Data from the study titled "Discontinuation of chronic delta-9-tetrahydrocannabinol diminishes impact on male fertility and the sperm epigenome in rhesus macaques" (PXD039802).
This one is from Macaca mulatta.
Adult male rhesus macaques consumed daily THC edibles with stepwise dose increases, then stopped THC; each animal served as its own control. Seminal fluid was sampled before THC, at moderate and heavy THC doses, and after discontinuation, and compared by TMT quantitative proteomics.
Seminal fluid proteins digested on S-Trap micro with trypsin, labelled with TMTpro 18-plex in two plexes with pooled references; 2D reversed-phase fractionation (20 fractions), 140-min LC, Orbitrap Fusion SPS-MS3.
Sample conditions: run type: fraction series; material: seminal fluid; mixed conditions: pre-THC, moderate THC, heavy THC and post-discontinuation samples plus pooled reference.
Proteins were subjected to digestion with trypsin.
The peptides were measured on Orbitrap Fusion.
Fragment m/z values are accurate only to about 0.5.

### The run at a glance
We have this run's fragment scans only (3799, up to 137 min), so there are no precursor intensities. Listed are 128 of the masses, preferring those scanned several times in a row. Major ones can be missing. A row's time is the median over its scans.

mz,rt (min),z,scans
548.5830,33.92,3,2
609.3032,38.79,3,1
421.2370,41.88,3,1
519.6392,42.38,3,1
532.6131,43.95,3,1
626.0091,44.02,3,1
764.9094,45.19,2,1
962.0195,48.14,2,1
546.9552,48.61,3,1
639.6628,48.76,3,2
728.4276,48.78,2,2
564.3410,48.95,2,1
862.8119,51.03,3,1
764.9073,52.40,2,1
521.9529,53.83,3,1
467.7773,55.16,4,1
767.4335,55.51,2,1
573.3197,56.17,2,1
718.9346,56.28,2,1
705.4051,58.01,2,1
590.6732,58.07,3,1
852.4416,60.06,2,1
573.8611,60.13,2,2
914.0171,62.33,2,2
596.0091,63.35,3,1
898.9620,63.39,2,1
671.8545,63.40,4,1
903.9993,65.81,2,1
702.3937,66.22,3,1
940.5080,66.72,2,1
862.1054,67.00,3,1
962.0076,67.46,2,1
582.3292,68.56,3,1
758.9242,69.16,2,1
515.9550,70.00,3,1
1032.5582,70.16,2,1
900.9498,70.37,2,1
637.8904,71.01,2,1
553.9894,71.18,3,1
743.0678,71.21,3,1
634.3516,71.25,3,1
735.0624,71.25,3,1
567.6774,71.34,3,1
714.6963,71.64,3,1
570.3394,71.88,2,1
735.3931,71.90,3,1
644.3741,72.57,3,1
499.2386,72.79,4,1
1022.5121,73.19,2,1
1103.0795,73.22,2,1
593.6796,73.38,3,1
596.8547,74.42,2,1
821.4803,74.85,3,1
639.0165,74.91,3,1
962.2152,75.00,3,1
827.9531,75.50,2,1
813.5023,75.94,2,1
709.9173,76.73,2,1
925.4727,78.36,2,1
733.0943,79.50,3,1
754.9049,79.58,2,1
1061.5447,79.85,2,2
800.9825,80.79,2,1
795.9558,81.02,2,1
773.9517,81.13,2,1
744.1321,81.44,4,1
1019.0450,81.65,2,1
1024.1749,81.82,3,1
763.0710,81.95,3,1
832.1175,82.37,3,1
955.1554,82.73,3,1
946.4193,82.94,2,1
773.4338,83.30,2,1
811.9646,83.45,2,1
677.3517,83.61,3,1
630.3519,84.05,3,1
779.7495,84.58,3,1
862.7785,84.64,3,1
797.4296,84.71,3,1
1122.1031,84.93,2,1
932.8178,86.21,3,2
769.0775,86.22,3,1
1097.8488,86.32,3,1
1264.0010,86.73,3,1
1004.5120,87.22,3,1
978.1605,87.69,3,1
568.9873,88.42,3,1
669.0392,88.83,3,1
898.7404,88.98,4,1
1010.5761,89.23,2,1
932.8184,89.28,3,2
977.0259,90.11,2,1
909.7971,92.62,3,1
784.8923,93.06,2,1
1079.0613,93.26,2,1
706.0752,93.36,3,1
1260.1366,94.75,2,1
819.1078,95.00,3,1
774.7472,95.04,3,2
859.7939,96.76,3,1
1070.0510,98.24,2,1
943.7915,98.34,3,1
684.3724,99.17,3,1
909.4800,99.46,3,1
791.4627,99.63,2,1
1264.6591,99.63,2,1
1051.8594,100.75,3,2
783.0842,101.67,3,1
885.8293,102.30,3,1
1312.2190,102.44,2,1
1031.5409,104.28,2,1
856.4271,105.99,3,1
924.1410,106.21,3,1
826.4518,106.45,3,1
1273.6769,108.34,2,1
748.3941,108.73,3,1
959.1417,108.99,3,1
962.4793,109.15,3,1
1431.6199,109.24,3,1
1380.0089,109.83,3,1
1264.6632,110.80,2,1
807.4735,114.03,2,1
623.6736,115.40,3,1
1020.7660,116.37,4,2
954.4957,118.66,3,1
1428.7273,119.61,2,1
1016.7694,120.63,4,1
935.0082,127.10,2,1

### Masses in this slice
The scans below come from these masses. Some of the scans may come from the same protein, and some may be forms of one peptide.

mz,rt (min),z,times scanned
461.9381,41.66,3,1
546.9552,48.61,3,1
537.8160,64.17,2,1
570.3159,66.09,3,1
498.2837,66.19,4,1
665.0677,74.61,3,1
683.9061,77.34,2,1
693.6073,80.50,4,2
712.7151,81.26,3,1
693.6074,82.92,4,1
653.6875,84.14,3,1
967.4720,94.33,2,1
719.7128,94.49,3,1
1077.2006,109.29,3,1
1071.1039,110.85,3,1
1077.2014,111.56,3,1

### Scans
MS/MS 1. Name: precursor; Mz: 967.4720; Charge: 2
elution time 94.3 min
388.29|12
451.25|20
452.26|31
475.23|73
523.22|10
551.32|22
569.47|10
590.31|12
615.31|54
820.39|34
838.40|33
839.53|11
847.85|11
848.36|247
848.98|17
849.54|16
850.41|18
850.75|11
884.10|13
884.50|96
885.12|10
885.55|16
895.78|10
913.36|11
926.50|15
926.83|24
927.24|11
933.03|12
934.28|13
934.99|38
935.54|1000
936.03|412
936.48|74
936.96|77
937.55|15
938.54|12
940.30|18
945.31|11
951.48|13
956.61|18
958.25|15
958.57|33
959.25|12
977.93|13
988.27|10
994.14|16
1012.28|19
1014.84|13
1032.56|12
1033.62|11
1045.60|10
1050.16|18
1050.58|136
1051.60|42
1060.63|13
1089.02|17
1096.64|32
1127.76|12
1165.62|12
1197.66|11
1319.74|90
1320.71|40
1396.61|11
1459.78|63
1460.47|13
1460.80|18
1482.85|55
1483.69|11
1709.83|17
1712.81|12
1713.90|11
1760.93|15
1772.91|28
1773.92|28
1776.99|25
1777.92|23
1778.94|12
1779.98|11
Assignment: (tmtpro)-M(ox)YPGDVITFDNWR [99%]
From: Gamma-butyrobetaine dioxygenase (BBOX1, F6YUX3)
Marked peaks:
b(1) 452.26
y(3) 475.23
b(2) 615.31
y(6)-H2O 820.39
y(6) 838.40
y(6) isotope 839.53
b(5) 884.50
precursor-H2O++ 958.57
y(8) 1050.58
y(8) isotope 1051.60
b(7) 1096.64
y(11) 1319.74
y(11) isotope 1320.71
b(10) 1459.78
y(12) 1482.85
y(12) isotope 1483.69

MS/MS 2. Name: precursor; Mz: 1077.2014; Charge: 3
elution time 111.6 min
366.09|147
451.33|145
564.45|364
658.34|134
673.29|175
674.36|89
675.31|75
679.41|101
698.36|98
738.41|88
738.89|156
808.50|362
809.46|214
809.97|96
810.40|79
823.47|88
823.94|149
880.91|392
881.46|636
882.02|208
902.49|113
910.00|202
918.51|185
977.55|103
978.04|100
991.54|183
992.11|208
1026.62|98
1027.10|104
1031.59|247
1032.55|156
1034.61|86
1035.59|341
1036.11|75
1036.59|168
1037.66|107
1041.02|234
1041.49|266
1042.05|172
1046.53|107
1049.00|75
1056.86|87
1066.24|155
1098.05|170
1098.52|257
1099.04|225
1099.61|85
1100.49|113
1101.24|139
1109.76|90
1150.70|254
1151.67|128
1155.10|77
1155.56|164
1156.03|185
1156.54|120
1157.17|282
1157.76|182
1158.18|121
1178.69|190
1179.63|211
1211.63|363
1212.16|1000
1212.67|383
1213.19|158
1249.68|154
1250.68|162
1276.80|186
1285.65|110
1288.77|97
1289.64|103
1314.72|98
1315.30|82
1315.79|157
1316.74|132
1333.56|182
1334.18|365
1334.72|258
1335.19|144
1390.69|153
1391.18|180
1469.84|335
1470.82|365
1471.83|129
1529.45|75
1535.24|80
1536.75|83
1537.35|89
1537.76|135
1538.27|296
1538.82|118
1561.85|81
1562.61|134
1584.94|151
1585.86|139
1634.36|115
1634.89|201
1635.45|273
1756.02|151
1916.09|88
Assignment: (tmtpro)-SFSYIEFHC(cam)GIDGYVDNIEDLK(tmtpro) [99%]
From: Epididymal protein 3A (EDDM3A, F7AJB1)
Marked peaks:
y(1) 451.33
y(2) 564.45
b(8)++ 658.34
y(3) 679.41
b(9)++ 738.41
y(4) 808.50
y(4) isotope 809.46
b(11)++ 823.47
b(12)++ 880.91
b(5) 902.49
y(15)++ 1026.62
b(6) 1031.59
b(6) isotope 1032.55
y(6) 1035.59
b(16)++ 1098.05
y(7) 1150.70
y(7) isotope 1151.67
b(17)++ 1155.10
b(7) 1178.69
b(18)++ 1211.63
y(8) 1249.68
b(8) 1315.79
b(8) isotope 1316.74
b(20)++ 1333.56
y(10) 1469.84
y(10) isotope 1470.82
y(11) 1584.94
y(11) isotope 1585.86

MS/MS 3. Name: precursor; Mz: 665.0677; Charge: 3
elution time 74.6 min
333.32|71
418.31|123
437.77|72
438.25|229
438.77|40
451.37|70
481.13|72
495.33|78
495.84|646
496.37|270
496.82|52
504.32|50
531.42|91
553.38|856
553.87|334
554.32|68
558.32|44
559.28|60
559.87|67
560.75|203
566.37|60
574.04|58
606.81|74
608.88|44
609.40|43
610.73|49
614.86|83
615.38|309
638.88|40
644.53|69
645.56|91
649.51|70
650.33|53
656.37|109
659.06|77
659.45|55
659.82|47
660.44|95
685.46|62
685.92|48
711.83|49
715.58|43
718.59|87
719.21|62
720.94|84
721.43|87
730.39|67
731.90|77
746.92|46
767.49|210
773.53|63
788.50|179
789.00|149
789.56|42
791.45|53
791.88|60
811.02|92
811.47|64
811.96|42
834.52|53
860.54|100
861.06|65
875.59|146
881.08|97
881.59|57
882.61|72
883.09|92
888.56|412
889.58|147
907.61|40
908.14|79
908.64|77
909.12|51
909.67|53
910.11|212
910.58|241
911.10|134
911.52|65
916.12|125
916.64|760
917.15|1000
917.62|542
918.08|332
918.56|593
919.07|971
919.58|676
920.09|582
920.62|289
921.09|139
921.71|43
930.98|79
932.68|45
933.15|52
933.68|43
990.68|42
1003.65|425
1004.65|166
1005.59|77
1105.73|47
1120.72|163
Assignment: (tmtpro)-IIELDDK(tmtpro)GQVVR [99%]
From: Gamma-butyrobetaine dioxygenase (BBOX1, F6YUX3)
Marked peaks:
b(1) 418.31
y(6)++ 495.84
b(2) 531.42
y(7)++ 553.38
y(5) 558.32
b(3) 660.44
b(7)++ 718.59
b(4) 773.53
y(11)++ 788.50
b(9)++ 811.02
b(10)++ or a(5) 860.54
b(5) 888.56
b(5) isotope 889.58
b(11)++ 910.11
y(6) 990.68
b(6) 1003.65
b(6) isotope 1004.65
y(7) 1105.73

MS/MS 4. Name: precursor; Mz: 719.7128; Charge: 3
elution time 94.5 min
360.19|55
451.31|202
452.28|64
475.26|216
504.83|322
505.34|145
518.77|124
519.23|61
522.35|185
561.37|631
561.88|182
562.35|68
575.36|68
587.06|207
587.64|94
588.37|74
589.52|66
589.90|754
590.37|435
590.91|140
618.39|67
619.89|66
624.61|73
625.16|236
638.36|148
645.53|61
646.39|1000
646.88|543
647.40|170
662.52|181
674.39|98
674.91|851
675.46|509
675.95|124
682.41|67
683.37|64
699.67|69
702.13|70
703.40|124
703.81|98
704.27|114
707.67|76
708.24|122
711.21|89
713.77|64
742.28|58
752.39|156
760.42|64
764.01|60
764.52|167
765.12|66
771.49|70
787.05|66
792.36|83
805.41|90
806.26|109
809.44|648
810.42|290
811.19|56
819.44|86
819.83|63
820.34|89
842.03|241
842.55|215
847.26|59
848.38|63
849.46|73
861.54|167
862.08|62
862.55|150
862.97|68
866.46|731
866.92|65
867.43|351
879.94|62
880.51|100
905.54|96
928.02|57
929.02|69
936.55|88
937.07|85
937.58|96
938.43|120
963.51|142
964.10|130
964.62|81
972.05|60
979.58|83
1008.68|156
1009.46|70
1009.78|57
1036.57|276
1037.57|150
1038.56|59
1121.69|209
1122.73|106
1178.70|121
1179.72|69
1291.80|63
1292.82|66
Assignment: (tmtpro)-AVIGSEFIGIGGNYDGAGR [99%]
From: Dipeptidase 3 (DPEP3, F7G4B9)
Marked peaks:
y(4) 360.19
y(5) 475.26
b(7)++ 504.83
y(11)++ 518.77
b(8)++ 561.37
y(12)++ 575.36
b(3) 588.37
b(9)++ 589.90
y(6) 638.36
b(4) 645.53
b(10)++ 646.39
b(11)++ 674.91
b(12)++ 703.40
y(7) 752.39
y(8)-NH3 792.36
y(8) 809.44
y(8) isotope 810.42
y(17)++ or b(14)++ 842.03
y(9)-H2O 848.38
b(6) 861.54
y(9) 866.46
b(16)++ 928.02
b(17)++ 963.51
y(10) 979.58
b(7) 1008.68
y(11) 1036.57
y(11) isotope 1037.57
b(8) 1121.69
b(8) isotope 1122.73
b(9) 1178.70
b(9) isotope 1179.72
b(10) 1291.80

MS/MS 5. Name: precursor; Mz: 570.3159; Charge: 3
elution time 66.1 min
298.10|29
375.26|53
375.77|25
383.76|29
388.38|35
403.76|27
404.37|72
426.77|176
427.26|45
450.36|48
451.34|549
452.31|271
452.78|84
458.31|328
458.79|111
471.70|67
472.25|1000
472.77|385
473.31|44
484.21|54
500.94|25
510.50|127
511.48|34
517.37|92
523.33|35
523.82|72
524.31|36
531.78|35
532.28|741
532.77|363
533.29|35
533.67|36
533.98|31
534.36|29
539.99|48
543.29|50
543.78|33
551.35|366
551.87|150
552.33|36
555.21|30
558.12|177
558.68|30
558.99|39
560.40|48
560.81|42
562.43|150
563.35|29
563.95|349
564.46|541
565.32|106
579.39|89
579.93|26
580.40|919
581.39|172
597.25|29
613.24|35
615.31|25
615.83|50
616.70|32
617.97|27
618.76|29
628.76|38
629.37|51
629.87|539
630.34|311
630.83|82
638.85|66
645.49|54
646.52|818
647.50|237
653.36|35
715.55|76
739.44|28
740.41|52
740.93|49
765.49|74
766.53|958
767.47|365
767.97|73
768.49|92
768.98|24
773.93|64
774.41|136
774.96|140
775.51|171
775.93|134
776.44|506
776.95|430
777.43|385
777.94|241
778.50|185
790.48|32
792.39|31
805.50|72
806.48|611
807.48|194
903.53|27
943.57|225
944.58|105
Assignment: (tmtpro)-VLEC(cam)HWEK(tmtpro) [99%]
From: Epididymal protein 3A (EDDM3A, F7AJB1)
Marked peaks:
b(1) 404.37
y(1) 451.34
b(5)++ 472.25
b(2) 517.37
y(5)++ 532.28
y(2)-H2O 562.43
precursor-H2O+++ 564.46
y(2) 580.40
y(2) isotope 581.39
b(7)++ 629.87
b(3) 646.52
b(3) isotope 647.50
y(7)++ 653.36
y(3) 766.53
y(3) isotope 767.47
b(4) 806.48
b(4) isotope 807.48
y(4) 903.53
b(5) 943.57
b(5) isotope 944.58

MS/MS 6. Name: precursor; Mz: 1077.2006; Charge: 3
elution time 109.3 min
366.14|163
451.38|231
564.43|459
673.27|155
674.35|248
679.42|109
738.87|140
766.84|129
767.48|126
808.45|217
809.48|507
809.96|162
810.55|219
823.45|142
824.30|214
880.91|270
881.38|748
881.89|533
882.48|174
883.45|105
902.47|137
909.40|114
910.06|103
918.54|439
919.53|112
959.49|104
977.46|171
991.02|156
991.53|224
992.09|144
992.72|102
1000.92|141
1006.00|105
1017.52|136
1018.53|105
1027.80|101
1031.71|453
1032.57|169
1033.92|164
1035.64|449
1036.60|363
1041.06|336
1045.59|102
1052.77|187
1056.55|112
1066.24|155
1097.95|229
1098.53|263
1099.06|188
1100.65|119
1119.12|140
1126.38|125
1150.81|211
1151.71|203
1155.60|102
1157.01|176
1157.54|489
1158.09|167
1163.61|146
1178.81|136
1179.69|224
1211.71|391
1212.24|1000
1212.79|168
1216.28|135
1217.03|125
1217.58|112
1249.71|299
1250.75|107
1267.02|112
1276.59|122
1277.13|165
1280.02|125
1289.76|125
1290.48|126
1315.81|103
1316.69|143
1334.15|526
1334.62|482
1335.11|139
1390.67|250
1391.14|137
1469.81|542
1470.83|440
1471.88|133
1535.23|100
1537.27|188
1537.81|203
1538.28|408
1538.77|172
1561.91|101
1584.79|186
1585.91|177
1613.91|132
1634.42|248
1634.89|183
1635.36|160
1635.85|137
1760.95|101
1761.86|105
The same precursor as scan 2, but 2 min earlier. Shared peaks include scan 2's y(1), y(2), y(3), y(4), y(6), y(8), y(10) and y(11).
Assignment: (tmtpro)-SFSYIEFHC(cam)GIDGYVDNIEDLK(tmtpro) [99%]
From: Epididymal protein 3A (EDDM3A, F7AJB1)
Marked peaks:
y(1) 451.38
y(2) 564.43
y(3) 679.42
b(10)++ 766.84
y(4) 808.45
b(11)++ 823.45
b(12)++ 881.38
b(5) 902.47
b(13)++ 909.40
b(14)++ 991.02
b(6) or b(15)-H2O++ 1031.71
y(6) 1035.64
y(6) isotope 1036.60
b(16)++ 1097.95
b(18)++ 1211.71
y(8) 1249.71
y(8) isotope 1250.75
b(8) 1315.81
y(10) 1469.81
y(10) isotope 1470.83
y(11) 1584.79
y(11) isotope 1585.91
b(12) 1760.95
b(12) isotope 1761.86

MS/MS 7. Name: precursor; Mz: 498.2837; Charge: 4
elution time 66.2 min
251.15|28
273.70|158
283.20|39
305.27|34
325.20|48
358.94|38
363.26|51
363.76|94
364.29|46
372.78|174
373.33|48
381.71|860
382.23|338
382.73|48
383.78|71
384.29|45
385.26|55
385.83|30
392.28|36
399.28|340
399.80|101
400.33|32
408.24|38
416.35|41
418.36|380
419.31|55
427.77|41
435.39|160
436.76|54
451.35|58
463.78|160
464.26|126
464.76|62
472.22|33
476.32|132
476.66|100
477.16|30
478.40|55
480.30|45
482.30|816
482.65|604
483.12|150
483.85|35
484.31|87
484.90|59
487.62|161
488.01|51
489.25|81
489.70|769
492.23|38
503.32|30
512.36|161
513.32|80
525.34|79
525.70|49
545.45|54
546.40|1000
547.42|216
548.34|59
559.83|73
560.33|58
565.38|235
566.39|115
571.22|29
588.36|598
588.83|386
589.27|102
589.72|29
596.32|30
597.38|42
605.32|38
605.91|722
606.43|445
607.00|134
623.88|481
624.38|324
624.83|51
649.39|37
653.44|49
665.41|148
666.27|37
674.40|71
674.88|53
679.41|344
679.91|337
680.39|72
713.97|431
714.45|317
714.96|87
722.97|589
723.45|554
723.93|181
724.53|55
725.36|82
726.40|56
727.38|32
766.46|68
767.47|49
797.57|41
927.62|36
Assignment: (tmtpro)-LQPTAGLQDLHIHSR [99%]
From: Adhesion G-protein coupled receptor G1 (ADGRG1, Q50DM8)
Marked peaks:
y(3) 399.28
b(1) 418.36
b(1) isotope 419.31
y(13)+++ 482.65
y(4) 512.36
b(2) 546.40
b(2) isotope 547.42
y(10)++ 588.36
y(11)++ 623.88
y(5) 649.39
y(12)-H2O++ 665.41
y(13)++ 722.97

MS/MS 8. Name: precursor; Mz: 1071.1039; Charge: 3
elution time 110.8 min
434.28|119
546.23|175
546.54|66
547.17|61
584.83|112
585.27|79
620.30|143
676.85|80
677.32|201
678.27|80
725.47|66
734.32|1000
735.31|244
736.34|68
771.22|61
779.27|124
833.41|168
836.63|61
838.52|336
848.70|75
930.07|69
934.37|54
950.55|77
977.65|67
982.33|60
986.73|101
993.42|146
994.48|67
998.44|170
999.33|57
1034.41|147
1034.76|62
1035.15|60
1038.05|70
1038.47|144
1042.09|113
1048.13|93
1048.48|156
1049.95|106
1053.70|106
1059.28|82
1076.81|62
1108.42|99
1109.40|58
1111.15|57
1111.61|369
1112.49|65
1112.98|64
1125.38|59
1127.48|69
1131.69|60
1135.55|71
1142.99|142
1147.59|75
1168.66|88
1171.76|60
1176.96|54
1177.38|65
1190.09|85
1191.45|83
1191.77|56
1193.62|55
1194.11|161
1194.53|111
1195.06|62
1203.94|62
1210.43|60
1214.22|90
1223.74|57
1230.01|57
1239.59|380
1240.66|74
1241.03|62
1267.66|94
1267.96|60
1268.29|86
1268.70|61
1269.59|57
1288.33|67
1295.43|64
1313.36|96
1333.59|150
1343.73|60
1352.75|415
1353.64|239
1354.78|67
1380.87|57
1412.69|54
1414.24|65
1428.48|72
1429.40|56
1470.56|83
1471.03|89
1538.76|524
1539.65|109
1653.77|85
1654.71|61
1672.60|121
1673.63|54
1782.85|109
Assignment: (tmtpro)-EC(cam)MLC(cam)LGALWDEC(cam)C(cam)DC(cam)VGMC(cam)NPR selected as M+1 [99%]
From: Twisted gastrulation BMP signaling modulator 1 (TWSG1, F7G4Z4)
Marked peaks:
b(1) 434.28
y(4) 546.23
b(7)++ 584.83
b(8)++ 620.30
b(9)++ 676.85
y(5) 677.32
y(5) isotope 678.27
b(3) 725.47
y(6) 734.32
y(6) isotope 735.31
y(12)++ 779.27
y(7) 833.41
b(4) 838.52
y(14)++ 930.07
y(15)++ 986.73
y(8) 993.42
y(8) isotope 994.48
b(5) 998.44
b(5) isotope 999.33
y(9) 1108.42
b(6) 1111.61
b(6) isotope 1112.49
b(7) 1168.66
b(17)-H2O++ 1230.01
b(8) 1239.59
b(8) isotope 1240.66
b(18)++ 1267.66
b(9) 1352.75
b(9) isotope 1353.64
y(11) 1428.48
y(11) isotope 1429.40
b(21)++ 1470.56
b(10) 1538.76
b(10) isotope 1539.65
b(11) 1653.77
b(11) isotope 1654.71
y(13) 1672.60
y(13) isotope 1673.63
b(12) 1782.85

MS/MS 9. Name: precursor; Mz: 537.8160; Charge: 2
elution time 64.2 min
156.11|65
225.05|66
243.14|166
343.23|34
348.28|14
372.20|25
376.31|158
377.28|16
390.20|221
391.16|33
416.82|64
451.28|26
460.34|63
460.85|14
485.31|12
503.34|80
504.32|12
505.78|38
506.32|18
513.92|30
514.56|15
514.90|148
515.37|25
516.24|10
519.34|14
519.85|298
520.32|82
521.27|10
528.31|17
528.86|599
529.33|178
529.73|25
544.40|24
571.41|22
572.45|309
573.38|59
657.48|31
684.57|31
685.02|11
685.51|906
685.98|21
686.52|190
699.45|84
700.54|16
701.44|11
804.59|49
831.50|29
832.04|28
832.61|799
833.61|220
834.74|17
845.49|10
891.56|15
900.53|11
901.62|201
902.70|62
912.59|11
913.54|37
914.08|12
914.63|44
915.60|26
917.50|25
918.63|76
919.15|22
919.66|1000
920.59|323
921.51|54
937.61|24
Assignment: (tmtpro)-APVIFSH [99%]
From: Dipeptidase 3 (DPEP3, F7G4B9)
Marked peaks:
y(1) 156.11
y(2) 243.14
y(3)-H2O 372.20
b(1) 376.31
b(1) isotope 377.28
y(3) 390.20
y(3) isotope 391.16
y(4) 503.34
y(4) isotope 504.32
precursor-H2O++ 528.86
a(3) 544.40
b(3) 572.45
b(3) isotope 573.38
a(4) 657.48
b(4) 685.51
y(6) 699.45
y(6) isotope 700.54
a(5) 804.59
b(5) 832.61
b(5) isotope 833.61
b(6)-H2O 901.62
b(6)-H2O isotope 902.70
b(6) 919.66
b(6) isotope 920.59

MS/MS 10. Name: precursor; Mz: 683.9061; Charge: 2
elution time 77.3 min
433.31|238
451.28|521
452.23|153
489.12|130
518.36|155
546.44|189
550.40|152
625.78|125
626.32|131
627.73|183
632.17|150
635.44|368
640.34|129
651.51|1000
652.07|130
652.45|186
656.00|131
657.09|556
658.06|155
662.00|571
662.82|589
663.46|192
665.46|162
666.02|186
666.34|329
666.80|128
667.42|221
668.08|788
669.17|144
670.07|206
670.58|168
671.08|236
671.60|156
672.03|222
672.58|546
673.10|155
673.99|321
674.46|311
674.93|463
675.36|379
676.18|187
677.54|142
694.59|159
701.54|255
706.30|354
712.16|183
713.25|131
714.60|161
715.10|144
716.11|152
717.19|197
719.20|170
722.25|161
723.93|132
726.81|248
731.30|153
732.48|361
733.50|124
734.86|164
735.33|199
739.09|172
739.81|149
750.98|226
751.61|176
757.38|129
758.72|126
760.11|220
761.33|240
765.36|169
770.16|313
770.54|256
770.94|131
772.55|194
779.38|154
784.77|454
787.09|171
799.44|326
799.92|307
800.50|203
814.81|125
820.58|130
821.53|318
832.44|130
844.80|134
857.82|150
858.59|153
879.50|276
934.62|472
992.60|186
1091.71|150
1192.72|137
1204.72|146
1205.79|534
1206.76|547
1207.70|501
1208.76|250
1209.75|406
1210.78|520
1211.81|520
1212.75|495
Assignment: (tmtpro)-QIGEFIVTR [90%]
From: Tumor necrosis factor ligand superfamily member 12 (TNFSF13, F7HGN4)
Marked peaks:
b(1) 433.31
a(2) 518.36
b(2) 546.44
y(5) 635.44
precursor-H2O++ 674.93
b(4) 732.48
b(4) isotope 733.50
y(7) 821.53
b(5) 879.50
y(8) 934.62
b(6) 992.60
b(7) 1091.71
b(8) 1192.72

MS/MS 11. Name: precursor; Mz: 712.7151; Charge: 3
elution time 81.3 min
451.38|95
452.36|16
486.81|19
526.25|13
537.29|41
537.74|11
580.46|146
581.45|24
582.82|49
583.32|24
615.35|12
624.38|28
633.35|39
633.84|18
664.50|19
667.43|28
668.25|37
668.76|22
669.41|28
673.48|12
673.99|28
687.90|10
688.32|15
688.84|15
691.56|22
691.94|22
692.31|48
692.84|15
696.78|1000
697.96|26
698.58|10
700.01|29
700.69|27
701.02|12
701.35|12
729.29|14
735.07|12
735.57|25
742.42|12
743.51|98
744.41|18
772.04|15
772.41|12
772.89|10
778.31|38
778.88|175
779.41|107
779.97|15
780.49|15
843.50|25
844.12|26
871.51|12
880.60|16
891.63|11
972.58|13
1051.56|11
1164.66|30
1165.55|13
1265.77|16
Assignment: (tmtpro)-VVEQMC(cam)ITQYEK(tmtpro) [90%]
From: Major prion protein (PRNP, P67997)
Marked peaks:
y(1) 451.38
y(1) isotope 452.36
y(2) 580.46
y(2) isotope 581.45
b(7)++ 582.82
b(8)-H2O++ 624.38
b(8)++ 633.35
y(3) 743.51
y(3) isotope 744.41
b(10)++ 778.88
b(11)++ 843.50
b(7) 1164.66
b(7) isotope 1165.55

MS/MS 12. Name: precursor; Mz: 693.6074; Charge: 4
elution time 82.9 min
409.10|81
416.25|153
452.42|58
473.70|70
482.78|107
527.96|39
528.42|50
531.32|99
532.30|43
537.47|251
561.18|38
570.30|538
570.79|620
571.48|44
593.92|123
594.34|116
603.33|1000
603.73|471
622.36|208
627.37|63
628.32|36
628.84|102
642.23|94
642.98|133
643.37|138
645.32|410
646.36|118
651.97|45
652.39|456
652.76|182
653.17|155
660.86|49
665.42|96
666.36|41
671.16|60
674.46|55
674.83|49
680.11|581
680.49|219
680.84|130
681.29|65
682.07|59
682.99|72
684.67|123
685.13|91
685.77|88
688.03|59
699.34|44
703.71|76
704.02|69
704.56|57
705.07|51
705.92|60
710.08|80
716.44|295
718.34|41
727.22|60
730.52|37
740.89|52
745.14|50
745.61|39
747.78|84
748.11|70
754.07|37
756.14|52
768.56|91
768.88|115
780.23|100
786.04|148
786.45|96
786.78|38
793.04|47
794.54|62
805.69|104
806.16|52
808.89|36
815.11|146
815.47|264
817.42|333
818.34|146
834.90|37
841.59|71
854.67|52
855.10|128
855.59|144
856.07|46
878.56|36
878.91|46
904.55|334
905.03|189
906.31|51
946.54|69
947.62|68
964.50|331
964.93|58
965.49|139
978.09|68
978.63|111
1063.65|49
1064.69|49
Assignment: (tmtpro)-SLGISPFHEHAEVVFTANDSGPR [99%]
From: Transthyretin (TTR, A0A5F8AU90)
Marked peaks:
y(4) 416.25
y(9)++ 482.78
y(5) 531.32
b(13)+++ 570.79
b(14)+++ 603.33
y(6)-H2O 627.37
y(6) 645.32
b(15)+++ 652.39
y(7) 716.44
b(12)++ 805.69
y(15)++ 815.11
y(8) 817.42
y(8) isotope 818.34
b(6)-H2O 841.59
b(13)++ 855.10
b(14)++ 904.55
y(9) 964.50
b(15)++ 978.09
y(10) 1063.65

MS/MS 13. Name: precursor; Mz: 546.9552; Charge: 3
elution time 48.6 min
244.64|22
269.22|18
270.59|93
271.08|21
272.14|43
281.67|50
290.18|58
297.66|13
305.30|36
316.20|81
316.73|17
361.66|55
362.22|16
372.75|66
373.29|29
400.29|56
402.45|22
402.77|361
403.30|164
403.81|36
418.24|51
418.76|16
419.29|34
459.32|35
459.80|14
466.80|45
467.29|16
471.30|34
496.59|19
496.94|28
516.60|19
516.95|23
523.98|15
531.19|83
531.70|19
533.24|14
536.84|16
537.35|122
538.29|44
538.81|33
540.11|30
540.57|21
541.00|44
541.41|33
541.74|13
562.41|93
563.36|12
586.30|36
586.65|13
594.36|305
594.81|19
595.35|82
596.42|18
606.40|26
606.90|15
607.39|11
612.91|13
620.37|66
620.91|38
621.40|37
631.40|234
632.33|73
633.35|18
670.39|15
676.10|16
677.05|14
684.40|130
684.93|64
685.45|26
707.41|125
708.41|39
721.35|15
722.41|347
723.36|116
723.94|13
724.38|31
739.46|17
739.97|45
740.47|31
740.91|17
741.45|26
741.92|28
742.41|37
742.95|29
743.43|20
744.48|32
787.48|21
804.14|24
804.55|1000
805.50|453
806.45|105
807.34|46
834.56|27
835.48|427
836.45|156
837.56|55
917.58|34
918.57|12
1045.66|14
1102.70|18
Assignment: (tmtpro)-PC(cam)C(cam)LPLGHQPR [99%]
From: Beta-defensin (EGK_18672, G7N0G6)
Marked peaks:
y(2) 272.14
y(3) 400.29
b(1) 402.45
y(7)++ 402.77
y(8)++ 459.32
b(5)++ 466.80
y(4) 537.35
y(4) isotope 538.29
b(2) 562.41
b(2) isotope 563.36
y(5) 594.36
b(8)++ 620.37
b(9)++ 684.40
y(6) 707.41
y(6) isotope 708.41
b(3) 722.41
b(3) isotope 723.36
y(7)-NH3 787.48
y(7) 804.55
y(7) isotope 805.50
b(4) 835.48
b(4) isotope 836.45
y(8) 917.58
y(8) isotope 918.57

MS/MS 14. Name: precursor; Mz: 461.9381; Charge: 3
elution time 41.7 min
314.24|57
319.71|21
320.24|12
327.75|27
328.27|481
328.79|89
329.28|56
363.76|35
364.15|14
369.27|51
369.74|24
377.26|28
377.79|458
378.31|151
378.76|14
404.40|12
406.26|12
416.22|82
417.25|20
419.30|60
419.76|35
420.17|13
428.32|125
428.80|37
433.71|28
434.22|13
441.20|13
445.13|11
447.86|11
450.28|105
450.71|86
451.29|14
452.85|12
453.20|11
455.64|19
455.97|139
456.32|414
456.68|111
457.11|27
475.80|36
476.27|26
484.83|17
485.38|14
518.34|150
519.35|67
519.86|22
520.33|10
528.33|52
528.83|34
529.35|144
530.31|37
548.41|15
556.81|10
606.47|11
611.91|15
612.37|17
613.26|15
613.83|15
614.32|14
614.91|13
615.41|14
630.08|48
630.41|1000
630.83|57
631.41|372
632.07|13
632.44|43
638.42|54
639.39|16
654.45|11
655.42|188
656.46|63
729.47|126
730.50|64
Assignment: (tmtpro)-VNHVTLSGPR [99%]
From: Beta-2-microglobulin (B2M, Q6V7J5)
Marked peaks:
b(3)++ 328.27
b(4)++ 377.79
y(4) 416.22
y(4) isotope 417.25
b(5)++ 428.32
precursor-H2O+++ 456.32
b(2) 518.34
b(7)++ 528.33
y(5) 529.35
y(5) isotope 530.31
y(6) 630.41
b(3)-NH3 638.42
b(3)-NH3 isotope 639.39
b(3) 655.42
b(3) isotope 656.46
y(7) 729.47
y(7) isotope 730.50

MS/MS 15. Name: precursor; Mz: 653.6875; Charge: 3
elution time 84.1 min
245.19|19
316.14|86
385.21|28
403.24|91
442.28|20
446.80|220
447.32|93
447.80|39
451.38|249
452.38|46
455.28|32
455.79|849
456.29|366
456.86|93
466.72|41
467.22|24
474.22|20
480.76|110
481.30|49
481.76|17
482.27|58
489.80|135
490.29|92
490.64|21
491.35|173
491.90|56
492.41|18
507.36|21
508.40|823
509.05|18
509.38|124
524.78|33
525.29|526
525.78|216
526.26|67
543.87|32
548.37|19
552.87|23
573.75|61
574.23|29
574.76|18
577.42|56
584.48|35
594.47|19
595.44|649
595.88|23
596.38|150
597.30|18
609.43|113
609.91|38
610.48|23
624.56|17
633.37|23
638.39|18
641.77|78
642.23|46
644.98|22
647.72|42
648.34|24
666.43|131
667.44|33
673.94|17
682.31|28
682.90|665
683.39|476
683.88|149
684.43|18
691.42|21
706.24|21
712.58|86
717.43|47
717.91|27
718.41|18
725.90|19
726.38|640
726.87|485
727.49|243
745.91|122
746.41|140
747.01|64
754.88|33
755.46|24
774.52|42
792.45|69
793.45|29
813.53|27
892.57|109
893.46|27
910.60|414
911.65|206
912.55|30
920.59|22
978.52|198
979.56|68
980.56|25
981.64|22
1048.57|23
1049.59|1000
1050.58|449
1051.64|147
Assignment: (tmtpro)-AADETWAPFASGK(tmtpro) [99%]
From: Transthyretin (TTR, A0A5F8AU90)
Marked peaks:
y(6)-H2O++ 446.80
b(2) 447.32
y(1) 451.38
y(1) isotope 452.38
y(6)++ 455.79
b(6)-H2O++ 480.76
b(6)++ 489.80
y(7)++ or y(2)-NH3 491.35
y(2) 508.40
b(7)++ 525.29
y(3)-H2O 577.42
y(8)++ 584.48
y(3) 595.44
y(4) 666.43
y(4) isotope 667.44
b(10)++ 682.90
b(4) 691.42
b(11)++ 726.38
b(12)-H2O++ 745.91
b(12)++ 754.88
y(5) 813.53
y(6)-H2O 892.57
y(6)-H2O isotope 893.46
y(6) 910.60
y(6) isotope 911.65
b(6) 978.52
b(6) isotope 979.56
b(7) 1049.59
b(7) isotope 1050.58

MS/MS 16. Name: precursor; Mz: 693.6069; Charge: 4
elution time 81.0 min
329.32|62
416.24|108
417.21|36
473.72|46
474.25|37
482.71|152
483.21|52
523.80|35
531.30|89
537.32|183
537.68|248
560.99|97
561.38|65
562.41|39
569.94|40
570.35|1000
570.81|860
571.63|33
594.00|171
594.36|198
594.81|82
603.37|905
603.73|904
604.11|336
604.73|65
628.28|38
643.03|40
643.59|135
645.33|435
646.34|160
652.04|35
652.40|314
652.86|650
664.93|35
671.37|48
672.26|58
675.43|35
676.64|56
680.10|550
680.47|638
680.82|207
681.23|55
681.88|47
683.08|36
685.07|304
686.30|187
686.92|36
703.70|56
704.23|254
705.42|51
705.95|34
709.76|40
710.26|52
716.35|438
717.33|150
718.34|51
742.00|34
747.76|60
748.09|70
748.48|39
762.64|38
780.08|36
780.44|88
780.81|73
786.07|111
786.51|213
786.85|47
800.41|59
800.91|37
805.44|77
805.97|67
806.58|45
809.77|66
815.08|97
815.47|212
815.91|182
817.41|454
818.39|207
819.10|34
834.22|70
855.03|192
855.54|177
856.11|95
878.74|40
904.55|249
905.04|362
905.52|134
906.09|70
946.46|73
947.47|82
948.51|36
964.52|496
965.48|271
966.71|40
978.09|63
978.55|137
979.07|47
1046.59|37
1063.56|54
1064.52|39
The same precursor as scan 12, but 2 min earlier. Recurring here: that scan's y(5), y(6), y(7), y(8), y(9), y(9)++, y(10) and y(15)++.
Assignment: (tmtpro)-SLGISPFHEHAEVVFTANDSGPR [99%]
From: Transthyretin (TTR, A0A5F8AU90)
Marked peaks:
y(3) 329.32
y(4) 416.24
y(4) isotope 417.21
y(9)++ 482.71
y(5) 531.30
b(13)+++ 570.35
b(14)+++ 603.37
y(6) 645.33
b(15)+++ 652.40
b(4) 675.43
y(7) 716.35
y(7) isotope 717.33
b(5) 762.64
y(15)++ 815.08
y(8) 817.41
y(8) isotope 818.39
b(13)++ 855.03
b(14)++ 904.55
y(9)-NH3 947.47
y(9)-NH3 isotope 948.51
y(9) 964.52
y(9) isotope 965.48
y(10) 1063.56
y(10) isotope 1064.52

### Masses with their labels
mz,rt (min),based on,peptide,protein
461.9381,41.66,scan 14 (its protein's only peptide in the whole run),(tmtpro)-VNHVTLSGPR,B2M (rests on one peptide)
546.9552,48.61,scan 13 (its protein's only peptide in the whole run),(tmtpro)-PC(cam)C(cam)LPLGHQPR,Beta-defensin (G7N0G6) (rests on one peptide)
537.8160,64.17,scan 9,(tmtpro)-APVIFSH,DPEP3
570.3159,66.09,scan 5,(tmtpro)-VLEC(cam)HWEK(tmtpro),EDDM3A
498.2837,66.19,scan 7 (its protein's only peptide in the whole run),(tmtpro)-LQPTAGLQDLHIHSR,ADGRG1 (rests on one peptide)
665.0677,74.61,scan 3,(tmtpro)-IIELDDK(tmtpro)GQVVR,BBOX1
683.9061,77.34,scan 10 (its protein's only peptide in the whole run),(tmtpro)-QIGEFIVTR,TNFSF13 (rests on one peptide)
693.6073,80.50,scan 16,(tmtpro)-SLGISPFHEHAEVVFTANDSGPR,TTR
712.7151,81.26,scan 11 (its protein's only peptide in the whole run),(tmtpro)-VVEQMC(cam)ITQYEK(tmtpro),PRNP (rests on one peptide)
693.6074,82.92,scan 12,(tmtpro)-SLGISPFHEHAEVVFTANDSGPR,TTR
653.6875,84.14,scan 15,(tmtpro)-AADETWAPFASGK(tmtpro),TTR
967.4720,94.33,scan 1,(tmtpro)-M(ox)YPGDVITFDNWR,BBOX1
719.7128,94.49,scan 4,(tmtpro)-AVIGSEFIGIGGNYDGAGR,DPEP3
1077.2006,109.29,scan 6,(tmtpro)-SFSYIEFHC(cam)GIDGYVDNIEDLK(tmtpro),EDDM3A
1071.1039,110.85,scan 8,(tmtpro)-EC(cam)MLC(cam)LGALWDEC(cam)C(cam)DC(cam)VGMC(cam)NPR selected as M+1,TWSG1
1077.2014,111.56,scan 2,(tmtpro)-SFSYIEFHC(cam)GIDGYVDNIEDLK(tmtpro),EDDM3A

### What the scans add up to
- Scans 1 and 3: 2 peptides of Gamma-butyrobetaine dioxygenase (BBOX1, F6YUX3). These scans cover residues 277-288 and 332-344 of its 387 residues.
- Scans 2, 5 and 6: 2 peptides of Epididymal protein 3A (EDDM3A, F7AJB1). These scans cover residues 102-109 and 119-140 of its 147 residues.
- Scans 4 and 9: 2 peptides of Dipeptidase 3 (DPEP3, F7G4B9). These scans cover residues 309-315 and 372-390 of its 513 residues.
- Scans 12, 15 and 16: 2 peptides of Transthyretin (TTR, A0A5F8AU90). These scans cover residues 58-70 and 103-125 of its 149 residues.